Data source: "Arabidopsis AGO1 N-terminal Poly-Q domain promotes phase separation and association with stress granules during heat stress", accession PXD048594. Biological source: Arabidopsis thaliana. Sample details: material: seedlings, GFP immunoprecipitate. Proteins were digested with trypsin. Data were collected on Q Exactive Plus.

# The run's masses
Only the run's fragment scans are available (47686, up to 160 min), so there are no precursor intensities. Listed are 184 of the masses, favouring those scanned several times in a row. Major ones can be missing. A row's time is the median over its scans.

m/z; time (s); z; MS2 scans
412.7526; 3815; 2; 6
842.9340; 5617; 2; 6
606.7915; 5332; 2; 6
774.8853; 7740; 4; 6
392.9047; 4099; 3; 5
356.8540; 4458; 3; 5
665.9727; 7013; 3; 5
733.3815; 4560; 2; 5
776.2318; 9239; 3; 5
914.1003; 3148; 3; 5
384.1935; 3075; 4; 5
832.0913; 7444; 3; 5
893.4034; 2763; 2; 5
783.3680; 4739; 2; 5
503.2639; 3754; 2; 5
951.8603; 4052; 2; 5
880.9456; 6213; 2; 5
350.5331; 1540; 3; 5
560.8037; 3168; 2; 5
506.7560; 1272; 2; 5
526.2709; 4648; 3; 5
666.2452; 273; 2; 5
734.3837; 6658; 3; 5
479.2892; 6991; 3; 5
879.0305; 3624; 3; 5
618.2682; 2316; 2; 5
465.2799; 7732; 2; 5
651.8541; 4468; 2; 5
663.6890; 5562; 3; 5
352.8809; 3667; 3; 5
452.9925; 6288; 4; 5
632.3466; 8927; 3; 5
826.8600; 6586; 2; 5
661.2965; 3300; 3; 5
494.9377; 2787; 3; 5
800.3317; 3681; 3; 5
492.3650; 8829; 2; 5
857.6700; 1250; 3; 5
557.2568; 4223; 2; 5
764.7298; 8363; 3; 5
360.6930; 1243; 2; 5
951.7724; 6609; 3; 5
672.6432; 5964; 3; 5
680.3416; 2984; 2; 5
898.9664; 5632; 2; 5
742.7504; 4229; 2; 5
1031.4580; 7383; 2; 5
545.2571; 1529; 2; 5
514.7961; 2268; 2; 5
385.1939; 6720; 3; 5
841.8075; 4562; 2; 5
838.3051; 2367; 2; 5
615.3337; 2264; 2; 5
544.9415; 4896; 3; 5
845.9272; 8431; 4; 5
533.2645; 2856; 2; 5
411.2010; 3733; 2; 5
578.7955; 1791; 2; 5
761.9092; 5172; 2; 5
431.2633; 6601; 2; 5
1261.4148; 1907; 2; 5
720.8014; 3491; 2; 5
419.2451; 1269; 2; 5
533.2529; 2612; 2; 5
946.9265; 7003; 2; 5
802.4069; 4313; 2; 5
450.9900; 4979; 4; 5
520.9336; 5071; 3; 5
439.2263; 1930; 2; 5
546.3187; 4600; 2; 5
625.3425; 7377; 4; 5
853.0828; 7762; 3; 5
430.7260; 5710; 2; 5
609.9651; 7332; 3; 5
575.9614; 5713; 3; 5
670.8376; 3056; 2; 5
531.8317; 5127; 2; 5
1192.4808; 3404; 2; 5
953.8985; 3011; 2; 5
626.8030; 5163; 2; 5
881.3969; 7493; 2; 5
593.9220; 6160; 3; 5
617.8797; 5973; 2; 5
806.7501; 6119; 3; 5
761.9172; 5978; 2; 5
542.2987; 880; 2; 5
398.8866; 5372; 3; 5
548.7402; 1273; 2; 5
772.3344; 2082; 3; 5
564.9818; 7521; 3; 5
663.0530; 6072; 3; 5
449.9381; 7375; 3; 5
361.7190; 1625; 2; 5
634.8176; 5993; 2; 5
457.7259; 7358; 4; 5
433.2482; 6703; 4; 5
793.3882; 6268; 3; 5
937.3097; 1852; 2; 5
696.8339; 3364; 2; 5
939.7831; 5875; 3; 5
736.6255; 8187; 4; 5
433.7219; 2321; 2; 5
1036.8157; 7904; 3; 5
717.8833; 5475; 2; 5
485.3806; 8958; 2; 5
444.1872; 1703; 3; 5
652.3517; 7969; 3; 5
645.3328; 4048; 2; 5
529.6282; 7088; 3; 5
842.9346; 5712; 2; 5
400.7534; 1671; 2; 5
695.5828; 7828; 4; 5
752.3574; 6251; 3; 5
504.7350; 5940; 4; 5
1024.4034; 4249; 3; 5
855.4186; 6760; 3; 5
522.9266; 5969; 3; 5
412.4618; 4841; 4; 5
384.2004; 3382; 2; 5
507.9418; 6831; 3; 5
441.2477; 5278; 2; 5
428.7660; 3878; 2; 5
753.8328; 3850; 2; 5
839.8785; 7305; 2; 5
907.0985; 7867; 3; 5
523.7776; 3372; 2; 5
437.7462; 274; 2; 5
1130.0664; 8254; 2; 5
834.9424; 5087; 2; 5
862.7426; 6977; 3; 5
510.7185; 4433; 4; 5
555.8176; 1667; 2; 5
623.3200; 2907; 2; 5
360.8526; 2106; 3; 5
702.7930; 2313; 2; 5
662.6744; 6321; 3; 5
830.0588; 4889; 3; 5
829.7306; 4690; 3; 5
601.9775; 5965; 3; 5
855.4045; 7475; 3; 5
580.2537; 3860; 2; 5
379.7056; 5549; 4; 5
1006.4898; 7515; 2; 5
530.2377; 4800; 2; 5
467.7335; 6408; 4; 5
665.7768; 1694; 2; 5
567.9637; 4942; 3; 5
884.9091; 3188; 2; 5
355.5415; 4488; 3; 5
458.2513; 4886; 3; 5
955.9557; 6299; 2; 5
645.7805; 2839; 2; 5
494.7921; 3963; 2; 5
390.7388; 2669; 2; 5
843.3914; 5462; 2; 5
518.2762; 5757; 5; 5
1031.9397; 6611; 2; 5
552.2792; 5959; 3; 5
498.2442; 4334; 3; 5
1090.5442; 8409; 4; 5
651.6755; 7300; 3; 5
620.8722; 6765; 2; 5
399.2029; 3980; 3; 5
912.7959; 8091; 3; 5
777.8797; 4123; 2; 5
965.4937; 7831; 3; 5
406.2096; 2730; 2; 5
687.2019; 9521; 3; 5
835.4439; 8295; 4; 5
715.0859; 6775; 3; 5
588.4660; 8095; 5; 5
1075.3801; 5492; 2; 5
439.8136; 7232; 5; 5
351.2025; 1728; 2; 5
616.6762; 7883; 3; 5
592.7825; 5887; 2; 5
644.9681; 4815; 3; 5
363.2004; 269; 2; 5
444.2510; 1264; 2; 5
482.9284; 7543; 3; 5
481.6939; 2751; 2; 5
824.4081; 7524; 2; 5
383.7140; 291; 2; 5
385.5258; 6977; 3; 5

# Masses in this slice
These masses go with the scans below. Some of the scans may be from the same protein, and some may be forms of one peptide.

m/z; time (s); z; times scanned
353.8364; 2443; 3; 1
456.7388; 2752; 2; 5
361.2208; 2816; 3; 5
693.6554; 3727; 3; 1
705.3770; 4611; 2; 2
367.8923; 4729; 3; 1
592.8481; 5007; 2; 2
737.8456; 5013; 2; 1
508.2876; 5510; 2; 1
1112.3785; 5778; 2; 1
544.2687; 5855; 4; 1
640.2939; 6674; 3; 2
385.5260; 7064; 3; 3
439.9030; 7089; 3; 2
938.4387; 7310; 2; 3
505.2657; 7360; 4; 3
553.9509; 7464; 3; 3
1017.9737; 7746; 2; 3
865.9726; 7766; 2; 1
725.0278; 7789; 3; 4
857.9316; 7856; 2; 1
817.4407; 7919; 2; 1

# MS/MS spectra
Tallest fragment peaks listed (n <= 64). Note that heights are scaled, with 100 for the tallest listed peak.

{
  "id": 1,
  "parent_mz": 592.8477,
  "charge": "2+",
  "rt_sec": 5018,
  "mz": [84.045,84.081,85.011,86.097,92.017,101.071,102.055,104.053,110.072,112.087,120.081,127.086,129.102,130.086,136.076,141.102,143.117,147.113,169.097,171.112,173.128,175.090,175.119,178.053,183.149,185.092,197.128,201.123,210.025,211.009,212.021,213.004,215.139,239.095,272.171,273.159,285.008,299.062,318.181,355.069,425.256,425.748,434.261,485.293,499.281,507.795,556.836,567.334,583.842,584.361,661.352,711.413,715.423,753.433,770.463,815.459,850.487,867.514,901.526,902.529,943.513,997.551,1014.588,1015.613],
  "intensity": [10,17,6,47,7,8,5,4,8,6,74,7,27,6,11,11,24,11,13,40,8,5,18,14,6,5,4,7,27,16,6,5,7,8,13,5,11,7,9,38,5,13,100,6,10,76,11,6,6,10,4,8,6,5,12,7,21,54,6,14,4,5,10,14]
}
What it could be:
- AVFPSVVGRPR, 99%
Annotated peaks:
- 112.087: imm. R-NH3
- 120.081: imm. F
- 143.117: a(2)
- 171.112: b(2)
- 175.119: y(1)
- 185.092: internal-PS
- 272.171: y(2)
- 318.181: b(3)
- 425.256: y(8)-H2O²⁺
- 425.748: y(8)-NH3²⁺
- 434.261: y(8)²⁺
- 485.293: y(4)
- 499.281: y(9)-NH3²⁺
- 507.795: y(9)²⁺
- 567.334: y(5)-NH3
- 583.842: precursor-H2O²⁺
- 584.361: y(5)
- 753.433: y(7)-NH3
- 770.463: y(7)
- 850.487: y(8)-NH3
- 867.514: y(8)
- 997.551: y(9)-NH3
- 1014.588: y(9)

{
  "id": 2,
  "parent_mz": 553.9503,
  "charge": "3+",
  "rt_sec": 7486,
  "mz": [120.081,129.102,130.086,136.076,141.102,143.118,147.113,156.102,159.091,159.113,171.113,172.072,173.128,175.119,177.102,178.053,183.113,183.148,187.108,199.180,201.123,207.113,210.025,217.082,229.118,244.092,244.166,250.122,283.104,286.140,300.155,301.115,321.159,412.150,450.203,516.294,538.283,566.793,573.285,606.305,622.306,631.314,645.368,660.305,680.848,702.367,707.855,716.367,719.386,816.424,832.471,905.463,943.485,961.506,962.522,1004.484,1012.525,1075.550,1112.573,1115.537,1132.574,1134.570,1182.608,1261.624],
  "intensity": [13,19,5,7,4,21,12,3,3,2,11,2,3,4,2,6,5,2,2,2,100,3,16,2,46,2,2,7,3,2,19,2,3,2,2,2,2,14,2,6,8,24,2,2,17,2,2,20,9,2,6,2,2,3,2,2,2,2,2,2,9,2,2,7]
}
What it could be:
- DLAVEGNEIIREACK, 99%
Annotated peaks:
- 129.102: y(1)-H2O
- 130.086: y(1)-NH3
- 143.118: internal-AV-CO
- 147.113: y(1)
- 171.113: internal-AV
- 172.072: internal-GN
- 201.123: a(2)
- 229.118: b(2)
- 244.092: internal-NE
- 250.122: y(2)
- 283.104: internal-EGN-H2O
- 286.140: internal-VEG
- 300.155: b(3)
- 301.115: internal-EGN
- 321.159: y(3)
- 450.203: y(4)
- 538.283: y(9)²⁺
- 566.793: y(10)²⁺
- 606.305: y(5)
- 622.306: y(11)-H2O²⁺
- 631.314: y(11)²⁺
- 680.848: y(12)²⁺
- 702.367: y(6)-NH3
- 707.855: y(13)-NH3²⁺
- 716.367: y(13)²⁺
- 719.386: y(6)
- 832.471: y(7)
- 961.506: y(8)
- 1075.550: y(9)
- 1132.574: y(10)
- 1261.624: y(11)

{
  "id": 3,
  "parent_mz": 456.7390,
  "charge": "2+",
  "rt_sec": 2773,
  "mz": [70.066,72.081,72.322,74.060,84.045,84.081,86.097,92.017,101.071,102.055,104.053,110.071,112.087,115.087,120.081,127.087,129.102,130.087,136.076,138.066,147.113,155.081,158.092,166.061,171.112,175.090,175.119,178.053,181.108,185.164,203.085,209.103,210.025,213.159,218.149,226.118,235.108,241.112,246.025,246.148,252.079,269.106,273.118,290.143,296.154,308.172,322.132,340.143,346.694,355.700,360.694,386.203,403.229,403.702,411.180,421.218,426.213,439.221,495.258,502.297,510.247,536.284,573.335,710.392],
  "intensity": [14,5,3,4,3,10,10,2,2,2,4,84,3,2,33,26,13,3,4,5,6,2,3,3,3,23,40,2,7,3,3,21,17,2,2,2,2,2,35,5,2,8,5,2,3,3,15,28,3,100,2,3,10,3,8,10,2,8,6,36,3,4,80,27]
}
What it could be:
- AMHAVIDR, 99%
Annotated peaks:
- 72.081: imm. V
- 86.097: imm. L/I
- 104.053: imm. M
- 110.071: imm. H
- 112.087: imm. R-NH3
- 158.092: y(1)-NH3
- 171.112: internal-AV
- 175.090: a(2)
- 175.119: y(1)
- 181.108: internal-HA-CO
- 185.164: internal-VI-CO
- 203.085: b(2)
- 209.103: internal-HA
- 213.159: internal-VI
- 241.112: internal-MH-CO
- 269.106: internal-MH
- 273.118: y(2)-NH3
- 290.143: y(2)
- 308.172: internal-HAV
- 322.132: b(3)-H2O
- 340.143: b(3)
- 346.694: y(6)-H2O²⁺
- 355.700: y(6)²⁺
- 386.203: y(3)-NH3
- 403.229: y(3)
- 411.180: b(4)
- 421.218: y(7)²⁺
- 502.297: y(4)
- 510.247: b(5)
- 573.335: y(5)
- 710.392: y(6)

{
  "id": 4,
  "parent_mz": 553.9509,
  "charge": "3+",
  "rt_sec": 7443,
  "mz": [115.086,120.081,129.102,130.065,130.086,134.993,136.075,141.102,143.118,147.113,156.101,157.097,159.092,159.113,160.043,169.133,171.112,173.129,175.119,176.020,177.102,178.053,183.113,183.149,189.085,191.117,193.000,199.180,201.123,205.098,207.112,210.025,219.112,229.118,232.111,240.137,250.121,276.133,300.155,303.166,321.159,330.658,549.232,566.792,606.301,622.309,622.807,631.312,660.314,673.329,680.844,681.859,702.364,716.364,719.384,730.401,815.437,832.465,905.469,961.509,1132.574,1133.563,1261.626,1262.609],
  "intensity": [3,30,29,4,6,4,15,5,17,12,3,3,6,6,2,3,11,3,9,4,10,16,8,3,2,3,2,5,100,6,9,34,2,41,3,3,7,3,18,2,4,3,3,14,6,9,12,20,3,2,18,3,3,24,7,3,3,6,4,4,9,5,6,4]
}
The same precursor as scan 2. Shared peaks include scan 2's y(7), y(8), y(10), y(10)²⁺, y(11), y(11)²⁺, y(12)²⁺ and y(13)²⁺.
What it could be:
- DLAVEGNEIIREACK, 99%
Annotated peaks:
- 129.102: y(1)-H2O
- 130.086: y(1)-NH3
- 143.118: internal-AV-CO
- 147.113: y(1)
- 171.112: internal-AV
- 201.123: a(2)
- 229.118: b(2)
- 232.111: y(2)-H2O
- 250.121: y(2)
- 300.155: b(3)
- 321.159: y(3)
- 566.792: y(10)²⁺
- 606.301: y(5)
- 622.309: y(11)-H2O²⁺
- 622.807: y(11)-NH3²⁺
- 631.312: y(11)²⁺
- 680.844: y(12)²⁺
- 702.364: y(6)-NH3
- 716.364: y(13)²⁺
- 719.384: y(6)
- 815.437: y(7)-NH3
- 832.465: y(7)
- 961.509: y(8)
- 1132.574: y(10)
- 1261.626: y(11)

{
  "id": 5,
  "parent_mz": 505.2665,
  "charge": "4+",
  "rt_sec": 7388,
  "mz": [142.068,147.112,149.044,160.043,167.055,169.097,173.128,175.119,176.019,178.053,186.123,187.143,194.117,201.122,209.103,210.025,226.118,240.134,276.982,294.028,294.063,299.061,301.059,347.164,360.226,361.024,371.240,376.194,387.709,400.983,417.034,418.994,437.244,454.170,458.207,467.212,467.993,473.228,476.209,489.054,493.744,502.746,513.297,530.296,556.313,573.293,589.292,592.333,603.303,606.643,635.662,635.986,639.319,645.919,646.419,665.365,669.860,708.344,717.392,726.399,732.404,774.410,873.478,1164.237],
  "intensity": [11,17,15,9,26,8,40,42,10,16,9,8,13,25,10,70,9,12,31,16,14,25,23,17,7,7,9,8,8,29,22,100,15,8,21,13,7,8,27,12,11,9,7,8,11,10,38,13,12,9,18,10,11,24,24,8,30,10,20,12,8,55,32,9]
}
What it could be:
- LSGGDHIHAGTVVGKLEGDR, 99%
Annotated peaks:
- 173.128: a(2)
- 175.119: y(1)
- 201.122: b(2)
- 240.134: b(3)-H2O
- 347.164: y(3)
- 387.709: y(7)²⁺
- 437.244: y(8)²⁺
- 458.207: y(4)-H2O
- 473.228: b(10)²⁺
- 476.209: y(4)
- 530.296: y(15)³⁺
- 573.293: b(12)²⁺
- 589.292: y(5)
- 592.333: y(12)-H2O²⁺
- 606.643: y(18)³⁺
- 635.662: y(19)³⁺
- 669.860: y(13)²⁺
- 717.392: y(6)
- 726.399: y(14)²⁺
- 774.410: y(7)
- 873.478: y(8)

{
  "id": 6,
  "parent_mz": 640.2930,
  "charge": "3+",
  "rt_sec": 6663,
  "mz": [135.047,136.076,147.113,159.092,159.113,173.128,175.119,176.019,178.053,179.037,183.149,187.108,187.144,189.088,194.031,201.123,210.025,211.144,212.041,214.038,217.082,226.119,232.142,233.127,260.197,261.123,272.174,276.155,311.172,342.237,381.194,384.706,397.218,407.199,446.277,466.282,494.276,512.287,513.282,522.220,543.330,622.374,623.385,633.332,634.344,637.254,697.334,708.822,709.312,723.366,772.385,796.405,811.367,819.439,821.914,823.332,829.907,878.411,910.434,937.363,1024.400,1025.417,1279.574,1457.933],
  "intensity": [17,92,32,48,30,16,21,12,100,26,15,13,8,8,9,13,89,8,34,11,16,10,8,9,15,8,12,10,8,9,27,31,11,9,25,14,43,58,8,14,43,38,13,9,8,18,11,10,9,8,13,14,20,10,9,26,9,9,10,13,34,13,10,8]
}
What it could be:
- YPIEHGVVSNWDDMEK, 99%
Annotated peaks:
- 136.076: imm. Y
- 147.113: y(1)
- 159.092: imm. W
- 233.127: a(2)
- 261.123: b(2)
- 276.155: y(2)
- 407.199: y(3)
- 522.220: y(4)
- 637.254: y(5)
- 697.334: b(6)
- 708.822: y(12)²⁺
- 796.405: b(7)
- 823.332: y(6)
- 878.411: y(15)²⁺
- 937.363: y(7)
- 1024.400: y(8)
- 1279.574: y(11)

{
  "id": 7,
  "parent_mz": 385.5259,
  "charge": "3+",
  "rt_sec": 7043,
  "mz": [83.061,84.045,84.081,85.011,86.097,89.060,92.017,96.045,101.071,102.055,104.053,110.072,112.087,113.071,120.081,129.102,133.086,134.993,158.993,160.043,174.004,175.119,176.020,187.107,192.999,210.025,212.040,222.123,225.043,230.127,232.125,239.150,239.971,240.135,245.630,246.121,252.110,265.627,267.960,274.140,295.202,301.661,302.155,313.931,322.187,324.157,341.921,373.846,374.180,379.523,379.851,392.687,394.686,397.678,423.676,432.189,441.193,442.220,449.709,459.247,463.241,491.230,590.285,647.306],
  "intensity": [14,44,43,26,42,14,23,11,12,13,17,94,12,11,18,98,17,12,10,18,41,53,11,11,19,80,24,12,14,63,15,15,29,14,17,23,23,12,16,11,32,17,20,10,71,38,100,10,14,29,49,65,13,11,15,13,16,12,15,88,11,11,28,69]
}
What it could be:
- QKNHGMHFR, 99%
Annotated peaks:
- 84.045: imm. Q-NH3
- 84.081: imm. K-NH3
- 101.071: a(1)
- 104.053: imm. M
- 110.072: imm. H
- 112.087: imm. R-NH3
- 120.081: b(2)-H2O²⁺
- 175.119: y(1)
- 230.127: y(3)²⁺
- 239.150: b(2)-H2O
- 240.135: b(2)-NH3
- 245.630: b(4)-H2O²⁺
- 246.121: b(4)-NH3²⁺
- 252.110: internal-NH
- 274.140: b(5)-H2O²⁺
- 322.187: y(2)
- 324.157: y(5)²⁺
- 379.523: precursor-H2O³⁺
- 379.851: precursor-NH3³⁺
- 392.687: y(6)²⁺
- 441.193: y(7)-NH3²⁺
- 442.220: y(3)-NH3
- 449.709: y(7)²⁺
- 459.247: y(3)
- 590.285: y(4)
- 647.306: y(5)

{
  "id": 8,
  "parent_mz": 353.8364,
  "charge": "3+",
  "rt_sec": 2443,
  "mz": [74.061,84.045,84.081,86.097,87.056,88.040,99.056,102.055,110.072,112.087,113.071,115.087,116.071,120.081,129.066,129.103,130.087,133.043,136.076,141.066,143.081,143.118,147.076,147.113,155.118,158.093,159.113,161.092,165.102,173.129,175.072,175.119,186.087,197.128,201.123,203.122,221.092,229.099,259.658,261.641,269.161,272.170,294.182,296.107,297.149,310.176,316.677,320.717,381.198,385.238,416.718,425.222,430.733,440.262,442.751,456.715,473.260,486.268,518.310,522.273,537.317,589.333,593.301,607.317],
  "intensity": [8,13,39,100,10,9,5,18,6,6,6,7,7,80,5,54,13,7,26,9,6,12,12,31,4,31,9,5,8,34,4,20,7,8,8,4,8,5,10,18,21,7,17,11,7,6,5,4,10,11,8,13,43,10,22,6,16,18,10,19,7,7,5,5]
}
What it could be:
- FC[Carbamidomethyl]YNEAKK, 90%
Annotated peaks:
- 74.061: y(1)²⁺
- 84.045: imm. E-H2O
- 84.081: imm. K-NH3
- 87.056: imm. N
- 102.055: imm. E
- 120.081: imm. F
- 129.103: y(1)-H2O
- 130.087: y(1)-NH3
- 133.043: imm. C(cam)
- 136.076: imm. Y
- 147.113: y(1)
- 456.715: y(7)²⁺
- 589.333: y(5)

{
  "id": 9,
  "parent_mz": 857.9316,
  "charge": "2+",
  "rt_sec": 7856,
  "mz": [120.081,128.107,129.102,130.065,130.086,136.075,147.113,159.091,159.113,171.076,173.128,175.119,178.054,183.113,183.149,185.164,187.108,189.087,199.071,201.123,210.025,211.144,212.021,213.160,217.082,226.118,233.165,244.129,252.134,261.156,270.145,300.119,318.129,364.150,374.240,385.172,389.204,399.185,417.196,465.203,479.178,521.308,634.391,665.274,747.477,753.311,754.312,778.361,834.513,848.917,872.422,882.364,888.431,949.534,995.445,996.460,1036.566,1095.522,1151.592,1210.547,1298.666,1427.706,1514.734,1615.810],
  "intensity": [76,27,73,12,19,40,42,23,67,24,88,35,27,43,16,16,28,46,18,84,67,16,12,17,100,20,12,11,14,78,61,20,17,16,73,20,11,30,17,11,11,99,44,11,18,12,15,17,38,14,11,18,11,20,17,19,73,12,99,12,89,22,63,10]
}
What it could be:
- VTSEFDSDSLLFLNK, 99%
Annotated peaks:
- 120.081: imm. F
- 129.102: y(1)-H2O
- 130.086: y(1)-NH3
- 147.113: y(1)
- 171.076: internal-TS-H2O
- 173.128: a(2)
- 183.113: b(2)-H2O
- 189.087: internal-TS
- 199.071: internal-SE-H2O
- 201.123: b(2)
- 217.082: internal-SE
- 244.129: y(2)-NH3
- 261.156: y(2)
- 270.145: b(3)-H2O
- 300.119: internal-TSE-H2O
- 318.129: internal-TSE
- 364.150: internal-SEF
- 374.240: y(3)
- 389.204: a(4)
- 399.185: b(4)-H2O
- 417.196: b(4)
- 479.178: internal-SEFD
- 521.308: y(4)
- 634.391: y(5)
- 747.477: y(6)
- 834.513: y(7)
- 848.917: precursor-H2O²⁺
- 949.534: y(8)
- 1036.566: y(9)
- 1151.592: y(10)
- 1298.666: y(11)
- 1427.706: y(12)
- 1514.734: y(13)

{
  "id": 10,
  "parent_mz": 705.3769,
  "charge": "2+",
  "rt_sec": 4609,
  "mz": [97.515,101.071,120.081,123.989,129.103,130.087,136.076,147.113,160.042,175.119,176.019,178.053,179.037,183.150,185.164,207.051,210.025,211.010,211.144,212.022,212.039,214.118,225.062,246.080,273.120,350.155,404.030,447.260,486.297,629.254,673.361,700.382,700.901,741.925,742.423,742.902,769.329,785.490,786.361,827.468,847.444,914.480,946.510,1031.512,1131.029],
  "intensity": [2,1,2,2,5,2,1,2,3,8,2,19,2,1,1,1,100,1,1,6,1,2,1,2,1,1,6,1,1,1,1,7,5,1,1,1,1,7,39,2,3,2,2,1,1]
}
What it could be: no peptide assigned

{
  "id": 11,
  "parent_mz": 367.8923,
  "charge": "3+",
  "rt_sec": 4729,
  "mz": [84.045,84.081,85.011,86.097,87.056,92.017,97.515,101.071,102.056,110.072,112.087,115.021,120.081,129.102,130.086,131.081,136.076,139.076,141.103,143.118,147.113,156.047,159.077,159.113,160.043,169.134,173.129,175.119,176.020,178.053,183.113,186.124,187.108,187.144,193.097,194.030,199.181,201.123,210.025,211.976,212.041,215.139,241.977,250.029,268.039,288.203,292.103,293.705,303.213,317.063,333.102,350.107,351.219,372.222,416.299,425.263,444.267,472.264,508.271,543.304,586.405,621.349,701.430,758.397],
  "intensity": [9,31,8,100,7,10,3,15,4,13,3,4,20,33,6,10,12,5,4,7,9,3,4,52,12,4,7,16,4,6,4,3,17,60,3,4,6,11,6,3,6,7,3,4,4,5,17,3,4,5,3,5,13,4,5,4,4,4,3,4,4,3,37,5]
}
What it could be:
- TLSVN[Deamidated]GILKR, 99%
Annotated peaks:
- 84.081: imm. K-NH3
- 86.097: imm. L/I
- 112.087: imm. R-NH3
- 175.119: y(1)
- 187.144: a(2)
- 215.139: b(2)
- 293.705: y(5)²⁺
- 303.213: y(2)
- 351.219: y(6)²⁺
- 416.299: y(3)
- 444.267: y(8)²⁺
- 586.405: y(5)
- 701.430: y(6)

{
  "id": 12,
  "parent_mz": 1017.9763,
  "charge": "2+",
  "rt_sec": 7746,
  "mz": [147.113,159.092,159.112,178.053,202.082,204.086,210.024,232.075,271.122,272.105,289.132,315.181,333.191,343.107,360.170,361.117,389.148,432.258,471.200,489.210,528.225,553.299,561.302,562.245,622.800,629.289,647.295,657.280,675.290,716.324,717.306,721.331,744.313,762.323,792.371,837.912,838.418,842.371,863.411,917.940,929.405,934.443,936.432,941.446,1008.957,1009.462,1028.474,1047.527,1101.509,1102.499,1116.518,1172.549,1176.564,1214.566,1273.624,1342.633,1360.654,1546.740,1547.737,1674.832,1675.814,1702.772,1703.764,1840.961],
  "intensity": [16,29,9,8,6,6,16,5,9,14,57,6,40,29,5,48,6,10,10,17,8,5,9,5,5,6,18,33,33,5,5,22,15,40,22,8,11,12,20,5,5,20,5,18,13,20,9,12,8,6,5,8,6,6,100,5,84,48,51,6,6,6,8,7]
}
What it could be:
- EAC[Carbamidomethyl]KWSPELAAAC[Carbamidomethyl]EVWK, 99%
Annotated peaks:
- 147.113: y(1)
- 159.092: imm. W
- 232.075: internal-AC[Carbamidomethyl]
- 289.132: internal-C[Carbamidomethyl]K
- 315.181: y(2)-H2O
- 333.191: y(2)
- 343.107: b(3)-H2O
- 360.170: internal-AC[Carbamidomethyl]K
- 361.117: b(3)
- 389.148: internal-C[Carbamidomethyl]EV
- 432.258: y(3)
- 471.200: b(4)-H2O
- 489.210: b(4)
- 553.299: internal-PELAAA
- 561.302: y(4)
- 562.245: internal-C[Carbamidomethyl]KWS
- 647.295: a(5)
- 657.280: b(5)-H2O
- 675.290: b(5)
- 721.331: y(5)
- 744.313: b(6)-H2O
- 762.323: b(6)
- 792.371: y(6)
- 837.912: y(14)²⁺
- 838.418: y(14)²⁺+i
- 863.411: y(7)
- 917.940: y(15)²⁺
- 934.443: y(8)
- 1008.957: precursor-H2O²⁺
- 1009.462: precursor-NH3²⁺
- 1047.527: y(9)
- 1101.509: b(9)
- 1172.549: b(10)
- 1176.564: y(10)
- 1273.624: y(11)
- 1342.633: y(12)-H2O
- 1360.654: y(12)
- 1546.740: y(13)
- 1547.737: y(13)+i
- 1674.832: y(14)
- 1702.772: b(15)
- 1703.764: b(15)+i

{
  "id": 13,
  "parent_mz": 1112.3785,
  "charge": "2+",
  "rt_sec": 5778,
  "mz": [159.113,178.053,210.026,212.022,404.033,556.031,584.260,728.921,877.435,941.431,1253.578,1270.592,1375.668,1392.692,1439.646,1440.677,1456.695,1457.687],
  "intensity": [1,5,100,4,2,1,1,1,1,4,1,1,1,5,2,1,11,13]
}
What it could be: no confident match

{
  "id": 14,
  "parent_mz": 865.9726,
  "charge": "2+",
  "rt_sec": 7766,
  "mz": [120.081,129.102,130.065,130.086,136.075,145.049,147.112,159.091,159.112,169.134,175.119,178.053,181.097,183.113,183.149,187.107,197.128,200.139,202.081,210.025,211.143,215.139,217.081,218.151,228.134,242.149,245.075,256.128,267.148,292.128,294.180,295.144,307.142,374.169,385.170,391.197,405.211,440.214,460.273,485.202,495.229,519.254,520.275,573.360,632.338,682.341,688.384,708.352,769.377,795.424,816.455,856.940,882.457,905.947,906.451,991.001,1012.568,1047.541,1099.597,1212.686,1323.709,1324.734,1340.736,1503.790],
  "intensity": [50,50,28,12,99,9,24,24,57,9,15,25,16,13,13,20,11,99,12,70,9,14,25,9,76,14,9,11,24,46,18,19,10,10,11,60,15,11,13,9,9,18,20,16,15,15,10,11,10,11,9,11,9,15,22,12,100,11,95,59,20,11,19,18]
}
What it could be:
- NLYQLSPVQDLELAK, 99%
Annotated peaks:
- 129.102: y(1)-H2O
- 130.086: y(1)-NH3
- 136.075: imm. Y
- 147.112: y(1)
- 169.134: internal-PV-CO
- 197.128: internal-PV
- 200.139: a(2)
- 218.151: y(2)
- 228.134: b(2)
- 242.149: internal-QL
- 292.128: internal-YQ
- 374.169: b(3)-NH3
- 391.197: b(3)
- 405.211: internal-LYQ
- 440.214: internal-PVQD
- 460.273: y(4)
- 519.254: b(4)
- 573.360: y(5)
- 632.338: b(5)
- 682.341: internal-PVQDLE
- 688.384: y(6)
- 816.455: y(7)
- 1012.568: y(9)
- 1099.597: y(10)
- 1212.686: y(11)
- 1323.709: y(12)-NH3
- 1340.736: y(12)
- 1503.790: y(13)

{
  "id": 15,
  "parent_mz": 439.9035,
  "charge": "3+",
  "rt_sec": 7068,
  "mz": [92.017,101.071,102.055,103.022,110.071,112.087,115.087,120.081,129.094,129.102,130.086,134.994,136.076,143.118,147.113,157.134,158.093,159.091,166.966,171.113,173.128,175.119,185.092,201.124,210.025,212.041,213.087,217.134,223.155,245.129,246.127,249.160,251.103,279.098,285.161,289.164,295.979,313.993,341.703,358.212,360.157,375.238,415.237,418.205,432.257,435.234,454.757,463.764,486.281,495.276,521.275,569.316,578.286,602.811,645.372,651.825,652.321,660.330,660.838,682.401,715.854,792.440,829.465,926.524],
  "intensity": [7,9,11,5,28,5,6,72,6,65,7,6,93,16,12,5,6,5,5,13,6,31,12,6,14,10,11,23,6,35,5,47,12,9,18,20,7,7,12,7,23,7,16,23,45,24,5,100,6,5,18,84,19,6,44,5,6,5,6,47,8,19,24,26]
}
What it could be:
- IYDPFLHGISR, 99%
Annotated peaks:
- 110.071: imm. H
- 112.087: imm. R-NH3
- 120.081: imm. F
- 136.076: imm. Y
- 143.118: internal-GI-CO
- 158.093: y(1)-NH3
- 171.113: internal-GI
- 173.128: internal-IS-CO
- 175.119: y(1)
- 185.092: internal-DP-CO
- 201.124: internal-IS
- 213.087: internal-DP
- 245.129: y(2)-NH3
- 249.160: a(2)
- 251.103: internal-YD-CO
- 279.098: internal-YD
- 285.161: y(5)²⁺
- 341.703: y(6)²⁺
- 358.212: y(3)-NH3
- 360.157: internal-DPF
- 375.238: y(3)
- 415.237: y(7)²⁺
- 432.257: y(4)
- 454.757: y(8)-H2O²⁺
- 463.764: y(8)²⁺
- 521.275: y(9)²⁺
- 569.316: y(5)
- 602.811: y(10)²⁺
- 682.401: y(6)
- 829.465: y(7)
- 926.524: y(8)

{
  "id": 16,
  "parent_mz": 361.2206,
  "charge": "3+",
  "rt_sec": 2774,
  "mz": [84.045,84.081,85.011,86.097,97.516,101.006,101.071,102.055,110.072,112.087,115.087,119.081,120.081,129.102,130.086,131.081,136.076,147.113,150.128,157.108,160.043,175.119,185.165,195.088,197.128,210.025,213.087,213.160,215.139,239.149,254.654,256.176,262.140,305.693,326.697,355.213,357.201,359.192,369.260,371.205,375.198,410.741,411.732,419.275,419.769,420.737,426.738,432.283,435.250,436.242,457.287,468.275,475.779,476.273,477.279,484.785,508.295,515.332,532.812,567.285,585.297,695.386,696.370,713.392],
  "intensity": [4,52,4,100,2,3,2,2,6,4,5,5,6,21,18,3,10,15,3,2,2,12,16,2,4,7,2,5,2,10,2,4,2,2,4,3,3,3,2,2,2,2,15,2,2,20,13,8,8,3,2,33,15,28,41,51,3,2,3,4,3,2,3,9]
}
What it could be:
- LVRPTRPDK, 99%
Annotated peaks:
- 84.081: imm. K-NH3
- 86.097: imm. L/I
- 112.087: imm. R-NH3
- 129.102: y(1)-H2O
- 130.086: y(1)-NH3
- 147.113: y(1)
- 185.165: a(2)
- 213.087: internal-PD
- 213.160: b(2)
- 256.176: internal-VR
- 262.140: y(2)
- 355.213: precursor-H2O³⁺
- 357.201: y(6)²⁺
- 359.192: y(3)
- 369.260: b(3)
- 426.738: y(7)-NH3²⁺
- 435.250: y(7)²⁺
- 468.275: b(8)²⁺
- 475.779: y(8)-H2O²⁺
- 476.273: y(8)-NH3²⁺
- 484.785: y(8)²⁺
- 567.285: internal-PTRPD
- 695.386: y(6)-H2O
- 696.370: y(6)-NH3
- 713.392: y(6)

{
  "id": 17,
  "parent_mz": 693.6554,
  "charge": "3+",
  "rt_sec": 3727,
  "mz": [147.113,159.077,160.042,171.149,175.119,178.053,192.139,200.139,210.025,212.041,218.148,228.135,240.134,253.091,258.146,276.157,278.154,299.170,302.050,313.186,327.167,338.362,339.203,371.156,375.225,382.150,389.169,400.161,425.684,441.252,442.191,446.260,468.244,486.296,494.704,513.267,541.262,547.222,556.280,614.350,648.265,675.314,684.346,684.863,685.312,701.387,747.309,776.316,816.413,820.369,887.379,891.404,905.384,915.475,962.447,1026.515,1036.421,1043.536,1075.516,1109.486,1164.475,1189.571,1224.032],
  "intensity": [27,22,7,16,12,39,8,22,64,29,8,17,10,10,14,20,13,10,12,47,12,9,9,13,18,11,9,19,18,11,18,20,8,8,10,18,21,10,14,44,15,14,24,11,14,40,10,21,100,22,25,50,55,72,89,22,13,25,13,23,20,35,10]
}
What it could be:
- ASTEKEGDSMQVDSPAAVEK, 99%
Annotated peaks:
- 147.113: y(1)
- 159.077: b(2)
- 200.139: internal-QV-CO
- 228.135: internal-QV
- 240.134: internal-PAA
- 258.146: y(2)-H2O
- 276.157: y(2)
- 299.170: y(6)-NH3²⁺
- 327.167: internal-SPAA
- 339.203: internal-PAAV
- 371.156: b(4)-H2O
- 375.225: y(3)
- 389.169: b(4)
- 446.260: y(4)
- 468.244: internal-PAAVE
- 513.267: y(10)-H2O²⁺
- 614.350: y(6)
- 684.346: y(7)-NH3
- 685.312: b(7)-H2O
- 701.387: y(7)
- 816.413: y(8)
- 887.379: b(9)-H2O
- 905.384: b(9)
- 915.475: y(9)
- 1026.515: y(10)-NH3
- 1036.421: b(10)
- 1043.536: y(10)
- 1164.475: b(11)
Likely interfering peptide: VVNIAAEEDQTAK, 2+, precursor 694.36. Ions: y(2) 218.148, b(3) 313.186, y(7) 820.369, y(8) 891.404, y(9) 962.447, y(11) 1189.571

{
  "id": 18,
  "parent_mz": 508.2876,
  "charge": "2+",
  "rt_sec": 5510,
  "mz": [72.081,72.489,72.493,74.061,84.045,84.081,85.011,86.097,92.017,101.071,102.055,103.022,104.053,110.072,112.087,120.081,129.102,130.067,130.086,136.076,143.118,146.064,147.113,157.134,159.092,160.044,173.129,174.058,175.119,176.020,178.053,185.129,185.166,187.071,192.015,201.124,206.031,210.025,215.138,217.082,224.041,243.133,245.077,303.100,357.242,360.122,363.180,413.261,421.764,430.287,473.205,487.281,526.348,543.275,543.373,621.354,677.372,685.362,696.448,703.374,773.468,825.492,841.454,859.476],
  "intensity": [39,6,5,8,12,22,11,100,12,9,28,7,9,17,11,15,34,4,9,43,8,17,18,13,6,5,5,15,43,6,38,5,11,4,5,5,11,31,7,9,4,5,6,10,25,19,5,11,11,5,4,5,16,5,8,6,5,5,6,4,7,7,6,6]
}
What it could be:
- [Acetyl]-MEGIIVRR, 99%
Annotated peaks:
- 72.081: imm. V
- 84.045: imm. E-H2O
- 86.097: imm. L/I
- 102.055: imm. E
- 104.053: imm. M
- 112.087: imm. R-NH3
- 146.064: a(1)
- 174.058: b(1)
- 175.119: y(1)
- 187.071: internal-EG
- 303.100: b(2)
- 357.242: y(6)²⁺
- 360.122: b(3)
- 413.261: y(3)-NH3
- 421.764: y(7)²⁺
- 430.287: y(3)
- 473.205: b(4)
- 526.348: y(4)-NH3
- 543.373: y(4)
- 685.362: b(6)
- 696.448: y(6)-NH3
- 825.492: y(7)-NH3
- 841.454: b(7)

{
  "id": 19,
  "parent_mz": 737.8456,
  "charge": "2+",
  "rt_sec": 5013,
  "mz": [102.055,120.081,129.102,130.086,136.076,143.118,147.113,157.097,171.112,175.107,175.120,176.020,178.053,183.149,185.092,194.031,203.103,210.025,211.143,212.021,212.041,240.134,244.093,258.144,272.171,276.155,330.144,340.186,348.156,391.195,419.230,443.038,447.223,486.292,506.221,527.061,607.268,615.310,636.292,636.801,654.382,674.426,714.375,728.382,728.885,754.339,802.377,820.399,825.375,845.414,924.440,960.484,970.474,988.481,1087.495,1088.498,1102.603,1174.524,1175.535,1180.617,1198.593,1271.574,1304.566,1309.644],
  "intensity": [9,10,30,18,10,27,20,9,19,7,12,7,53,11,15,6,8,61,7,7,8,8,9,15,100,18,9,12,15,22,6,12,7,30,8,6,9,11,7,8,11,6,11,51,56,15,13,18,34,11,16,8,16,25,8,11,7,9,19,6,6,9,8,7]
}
What it could be:
- AVESNEMVDIDPR, 98%
Annotated peaks:
- 102.055: imm. E
- 143.118: a(2)
- 171.112: b(2)
- 175.120: y(1)
- 272.171: y(2)
- 615.310: y(5)
- 714.375: y(6)
- 845.414: y(7)
- 1088.498: b(10)
- 1175.535: y(10)
- 1304.566: y(11)
Likely interfering peptide: TTPSYVAFTDSER, 2+, precursor 737.35. Ions: b(2) 203.103, y(3) 391.195, y(4) 506.221, y(5) 607.268, y(6) 754.339, y(7) 825.375, y(8) 924.440

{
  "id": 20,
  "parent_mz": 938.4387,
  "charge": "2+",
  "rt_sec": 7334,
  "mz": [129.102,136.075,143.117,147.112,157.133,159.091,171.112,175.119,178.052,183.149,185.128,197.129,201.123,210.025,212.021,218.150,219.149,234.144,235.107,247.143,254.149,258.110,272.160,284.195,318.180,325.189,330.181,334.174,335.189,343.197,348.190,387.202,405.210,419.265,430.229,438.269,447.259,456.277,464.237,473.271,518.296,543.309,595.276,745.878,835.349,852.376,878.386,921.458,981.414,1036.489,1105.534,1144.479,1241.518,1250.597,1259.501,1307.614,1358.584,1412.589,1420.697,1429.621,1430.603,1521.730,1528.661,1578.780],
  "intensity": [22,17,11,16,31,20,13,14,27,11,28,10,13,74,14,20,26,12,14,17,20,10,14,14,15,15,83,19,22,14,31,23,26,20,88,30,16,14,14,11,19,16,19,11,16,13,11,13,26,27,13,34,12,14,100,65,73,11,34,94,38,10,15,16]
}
What it could be:
- LSFVAVDYEQEMETSK, 99%
Annotated peaks:
- 129.102: y(1)-H2O
- 136.075: imm. Y
- 143.117: internal-VA-CO
- 147.112: y(1)
- 171.112: internal-VA
- 201.123: b(2)
- 219.149: internal-FV-CO
- 234.144: y(2)
- 235.107: internal-SF
- 247.143: internal-FV
- 258.110: internal-EQ
- 318.180: internal-FVA
- 330.181: b(3)-H2O
- 334.174: internal-SFV
- 335.189: y(3)
- 348.190: b(3)
- 405.210: internal-SFVA
- 419.265: a(4)
- 447.259: b(4)
- 464.237: y(4)
- 518.296: b(5)
- 595.276: y(5)
- 835.349: y(7)-NH3
- 852.376: y(7)
- 981.414: y(8)
- 1144.479: y(9)
- 1259.501: y(10)
- 1358.584: y(11)
- 1412.589: y(12)-NH3
- 1429.621: y(12)
- 1528.661: y(13)
Likely interfering peptide: AIIGTIGDVDSYQLPDAK, 2+, precursor 938.49. Ions: b(2) 185.128, y(2) 218.150, y(4) 430.229, b(5) 456.277, y(5) 543.309, y(9) 1036.489, y(12) 1307.614, y(13) 1420.697, y(14) 1521.730

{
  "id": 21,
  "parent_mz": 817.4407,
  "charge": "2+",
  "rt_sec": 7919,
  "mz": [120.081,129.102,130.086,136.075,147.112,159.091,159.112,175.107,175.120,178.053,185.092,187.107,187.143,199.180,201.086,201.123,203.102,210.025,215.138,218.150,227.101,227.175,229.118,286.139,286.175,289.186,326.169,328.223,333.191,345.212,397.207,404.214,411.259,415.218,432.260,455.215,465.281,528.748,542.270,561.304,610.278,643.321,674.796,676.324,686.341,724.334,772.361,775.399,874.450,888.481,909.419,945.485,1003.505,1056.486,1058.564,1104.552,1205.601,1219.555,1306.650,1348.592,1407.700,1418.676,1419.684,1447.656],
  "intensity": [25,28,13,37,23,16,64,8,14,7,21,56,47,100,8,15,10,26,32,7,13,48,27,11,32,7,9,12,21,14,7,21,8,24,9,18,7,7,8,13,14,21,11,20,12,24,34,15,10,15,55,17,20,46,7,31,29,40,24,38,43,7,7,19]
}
What it could be:
- LITTTTDLVDEVWK, 99%
Annotated peaks:
- 129.102: y(1)-H2O
- 130.086: y(1)-NH3
- 147.112: y(1)
- 159.091: imm. W
- 199.180: a(2)
- 227.175: b(2)
- 328.223: b(3)
- 333.191: y(2)
- 411.259: b(4)-H2O
- 432.260: y(3)
- 561.304: y(4)
- 676.324: y(5)
- 775.399: y(6)
- 888.481: y(7)
- 1003.505: y(8)
- 1104.552: y(9)
- 1205.601: y(10)
- 1306.650: y(11)
- 1407.700: y(12)
Likely interfering peptide: SVVEYFHETYGFR, 2+, precursor 817.39. Ions: y(1) 175.120, b(2) 187.107, b(3) 286.175, b(4) 415.218, y(4) 542.270, y(5) 643.321, y(6) 772.361, y(7) 909.419, y(8) 1056.486, y(9) 1219.555, y(10) 1348.592, y(11) 1447.656

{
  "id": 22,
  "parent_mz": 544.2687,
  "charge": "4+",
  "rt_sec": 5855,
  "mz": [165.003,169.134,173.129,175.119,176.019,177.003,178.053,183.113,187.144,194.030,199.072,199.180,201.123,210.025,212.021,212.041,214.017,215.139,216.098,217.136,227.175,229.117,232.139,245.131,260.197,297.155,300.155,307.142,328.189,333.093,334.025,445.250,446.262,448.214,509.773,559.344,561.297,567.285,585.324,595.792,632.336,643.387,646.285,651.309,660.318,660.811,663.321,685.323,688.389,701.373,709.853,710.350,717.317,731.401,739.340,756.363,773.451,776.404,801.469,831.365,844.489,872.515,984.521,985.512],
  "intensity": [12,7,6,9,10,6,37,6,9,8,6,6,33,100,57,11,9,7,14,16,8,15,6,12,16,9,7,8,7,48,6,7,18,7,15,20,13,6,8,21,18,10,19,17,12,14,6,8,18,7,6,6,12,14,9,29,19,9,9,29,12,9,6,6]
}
What it could be:
- NEGRDLAVEGN[Deamidated]EIIREAC[Carbamidomethyl]K, 99%
Annotated peaks:
- 216.098: a(2)
- 307.142: y(2)
- 445.250: y(7)²⁺
- 509.773: y(8)²⁺
- 567.285: y(9)²⁺
- 595.792: y(10)²⁺
- 646.285: y(5)-NH3
- 651.309: y(11)-H2O²⁺
- 660.318: y(11)²⁺
- 663.321: y(5)
- 685.323: b(6)
- 709.853: y(12)²⁺
- 710.350: y(12)²⁺+i
- 739.340: b(7)-NH3
- 756.363: b(7)
- 776.404: y(6)

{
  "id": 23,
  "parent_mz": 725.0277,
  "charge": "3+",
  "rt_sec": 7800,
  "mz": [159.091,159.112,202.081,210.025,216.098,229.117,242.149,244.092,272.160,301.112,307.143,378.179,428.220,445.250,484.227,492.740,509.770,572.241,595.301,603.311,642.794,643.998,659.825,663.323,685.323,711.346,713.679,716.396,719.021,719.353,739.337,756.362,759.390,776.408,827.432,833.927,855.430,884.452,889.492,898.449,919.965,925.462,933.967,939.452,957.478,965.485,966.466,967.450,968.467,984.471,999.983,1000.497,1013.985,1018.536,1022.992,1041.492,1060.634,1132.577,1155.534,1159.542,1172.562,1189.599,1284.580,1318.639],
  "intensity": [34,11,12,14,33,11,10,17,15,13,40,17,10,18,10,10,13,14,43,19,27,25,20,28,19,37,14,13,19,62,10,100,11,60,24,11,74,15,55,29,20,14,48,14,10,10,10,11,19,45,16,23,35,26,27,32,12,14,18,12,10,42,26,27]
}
Compared with scan 22, this peptide measures about 0.98 Da lighter. Shared peaks include that scan's b(6), b(7), y(2), y(5), y(6), y(7)²⁺ and y(8)²⁺. Moved by the same mass, divided by the ion's charge: that scan's y(10)²⁺ to 595.301, y(11)²⁺ to 659.825.
What it could be:
- NEGRDLAVEGNEIIREAC[Carbamidomethyl]K, 99%
Annotated peaks:
- 216.098: a(2)
- 229.117: internal-DL
- 244.092: b(2)
- 301.112: b(3)
- 307.143: y(2)
- 378.179: y(3)
- 428.220: b(8)²⁺
- 445.250: y(7)²⁺
- 484.227: b(9)-NH3²⁺
- 492.740: b(9)²⁺
- 509.770: y(8)²⁺
- 572.241: b(5)
- 595.301: y(10)²⁺
- 642.794: b(12)²⁺
- 643.998: y(17)³⁺
- 659.825: y(11)²⁺
- 663.323: y(5)
- 685.323: b(6)
- 719.021: precursor-H2O³⁺
- 719.353: precursor-NH3³⁺
- 739.337: b(7)-NH3
- 756.362: b(7)
- 776.408: y(6)
- 827.432: a(8)
- 833.927: b(15)²⁺
- 855.430: b(8)
- 889.492: y(7)
- 898.449: b(16)²⁺
- 925.462: b(17)-NH3²⁺
- 933.967: b(17)²⁺
- 965.485: y(17)²⁺
- 966.466: b(9)-H2O
- 967.450: b(9)-NH3
- 984.471: b(9)
- 1013.985: b(18)²⁺
- 1018.536: y(8)
- 1041.492: b(10)
- 1132.577: y(9)
- 1155.534: b(11)
- 1172.562: y(10)-NH3
- 1189.599: y(10)
- 1284.580: b(12)
- 1318.639: y(11)

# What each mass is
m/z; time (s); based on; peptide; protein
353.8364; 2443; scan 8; FC[Carbamidomethyl]YNEAKK; TIC214
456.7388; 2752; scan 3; AMHAVIDR; rbcL
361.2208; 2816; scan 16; LVRPTRPDK; RPL15A (or a close relative)
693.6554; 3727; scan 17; ASTEKEGDSMQVDSPAAVEK; RPN2A
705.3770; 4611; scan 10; not assigned; -
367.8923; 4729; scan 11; TLSVN[Deamidated]GILKR; OEP37
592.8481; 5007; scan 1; AVFPSVVGRPR; ACT2 (or a close relative)
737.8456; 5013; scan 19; AVESNEMVDIDPR; RPN2A
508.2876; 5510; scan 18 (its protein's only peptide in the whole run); [Acetyl]-MEGIIVRR; OTU2 (rests on one peptide)
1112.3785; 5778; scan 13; not assigned; -
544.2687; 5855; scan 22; NEGRDLAVEGN[Deamidated]EIIREAC[Carbamidomethyl]K; rbcL
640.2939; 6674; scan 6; YPIEHGVVSNWDDMEK; ACT2 (or a close relative)
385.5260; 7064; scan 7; QKNHGMHFR; rbcL
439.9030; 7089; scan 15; IYDPFLHGISR; TIC214
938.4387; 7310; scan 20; LSFVAVDYEQEMETSK; ACT2 (or a close relative)
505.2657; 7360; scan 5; LSGGDHIHAGTVVGKLEGDR; rbcL
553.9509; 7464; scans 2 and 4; DLAVEGNEIIREACK; rbcL
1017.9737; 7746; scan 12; EAC[Carbamidomethyl]KWSPELAAAC[Carbamidomethyl]EVWK; rbcL
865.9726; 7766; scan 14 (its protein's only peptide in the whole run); NLYQLSPVQDLELAK; MES3 (or a close relative) (rests on one peptide)
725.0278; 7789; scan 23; NEGRDLAVEGNEIIREAC[Carbamidomethyl]K; rbcL
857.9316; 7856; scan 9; VTSEFDSDSLLFLNK; OEP37
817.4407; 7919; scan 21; LITTTTDLVDEVWK; APP1

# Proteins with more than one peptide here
- Scans 1, 6 and 20: 3 peptides of Actin-2 (ACT2, Q96292). These scans cover residues 31-41, 71-86 and 218-233 of its 377 residues. Each could also come from a close relative.
- Scans 2, 3, 4, 5, 7, 12, 22 and 23: 6 peptides of Ribulose bisphosphate carboxylase large chain (rbcL, O03042). These scans cover residues 296-312, 320-339 and 432-463 of its 479 residues.
- Scans 8 and 15: 2 peptides of Protein TIC 214 (TIC214, P56785). These scans cover residues 471-478 and 484-494 of its 1786 residues.
- Scans 9 and 11: 2 peptides of Outer envelope pore protein 37, chloroplastic (OEP37, O80565). These scans cover residues 57-71 and 196-205 of its 343 residues.
- Scans 17 and 19: 2 peptides of 26S proteasome non-ATPase regulatory subunit 1 homolog A (RPN2A, O48844). These scans cover residues 121-133 and 883-902 of its 1004 residues.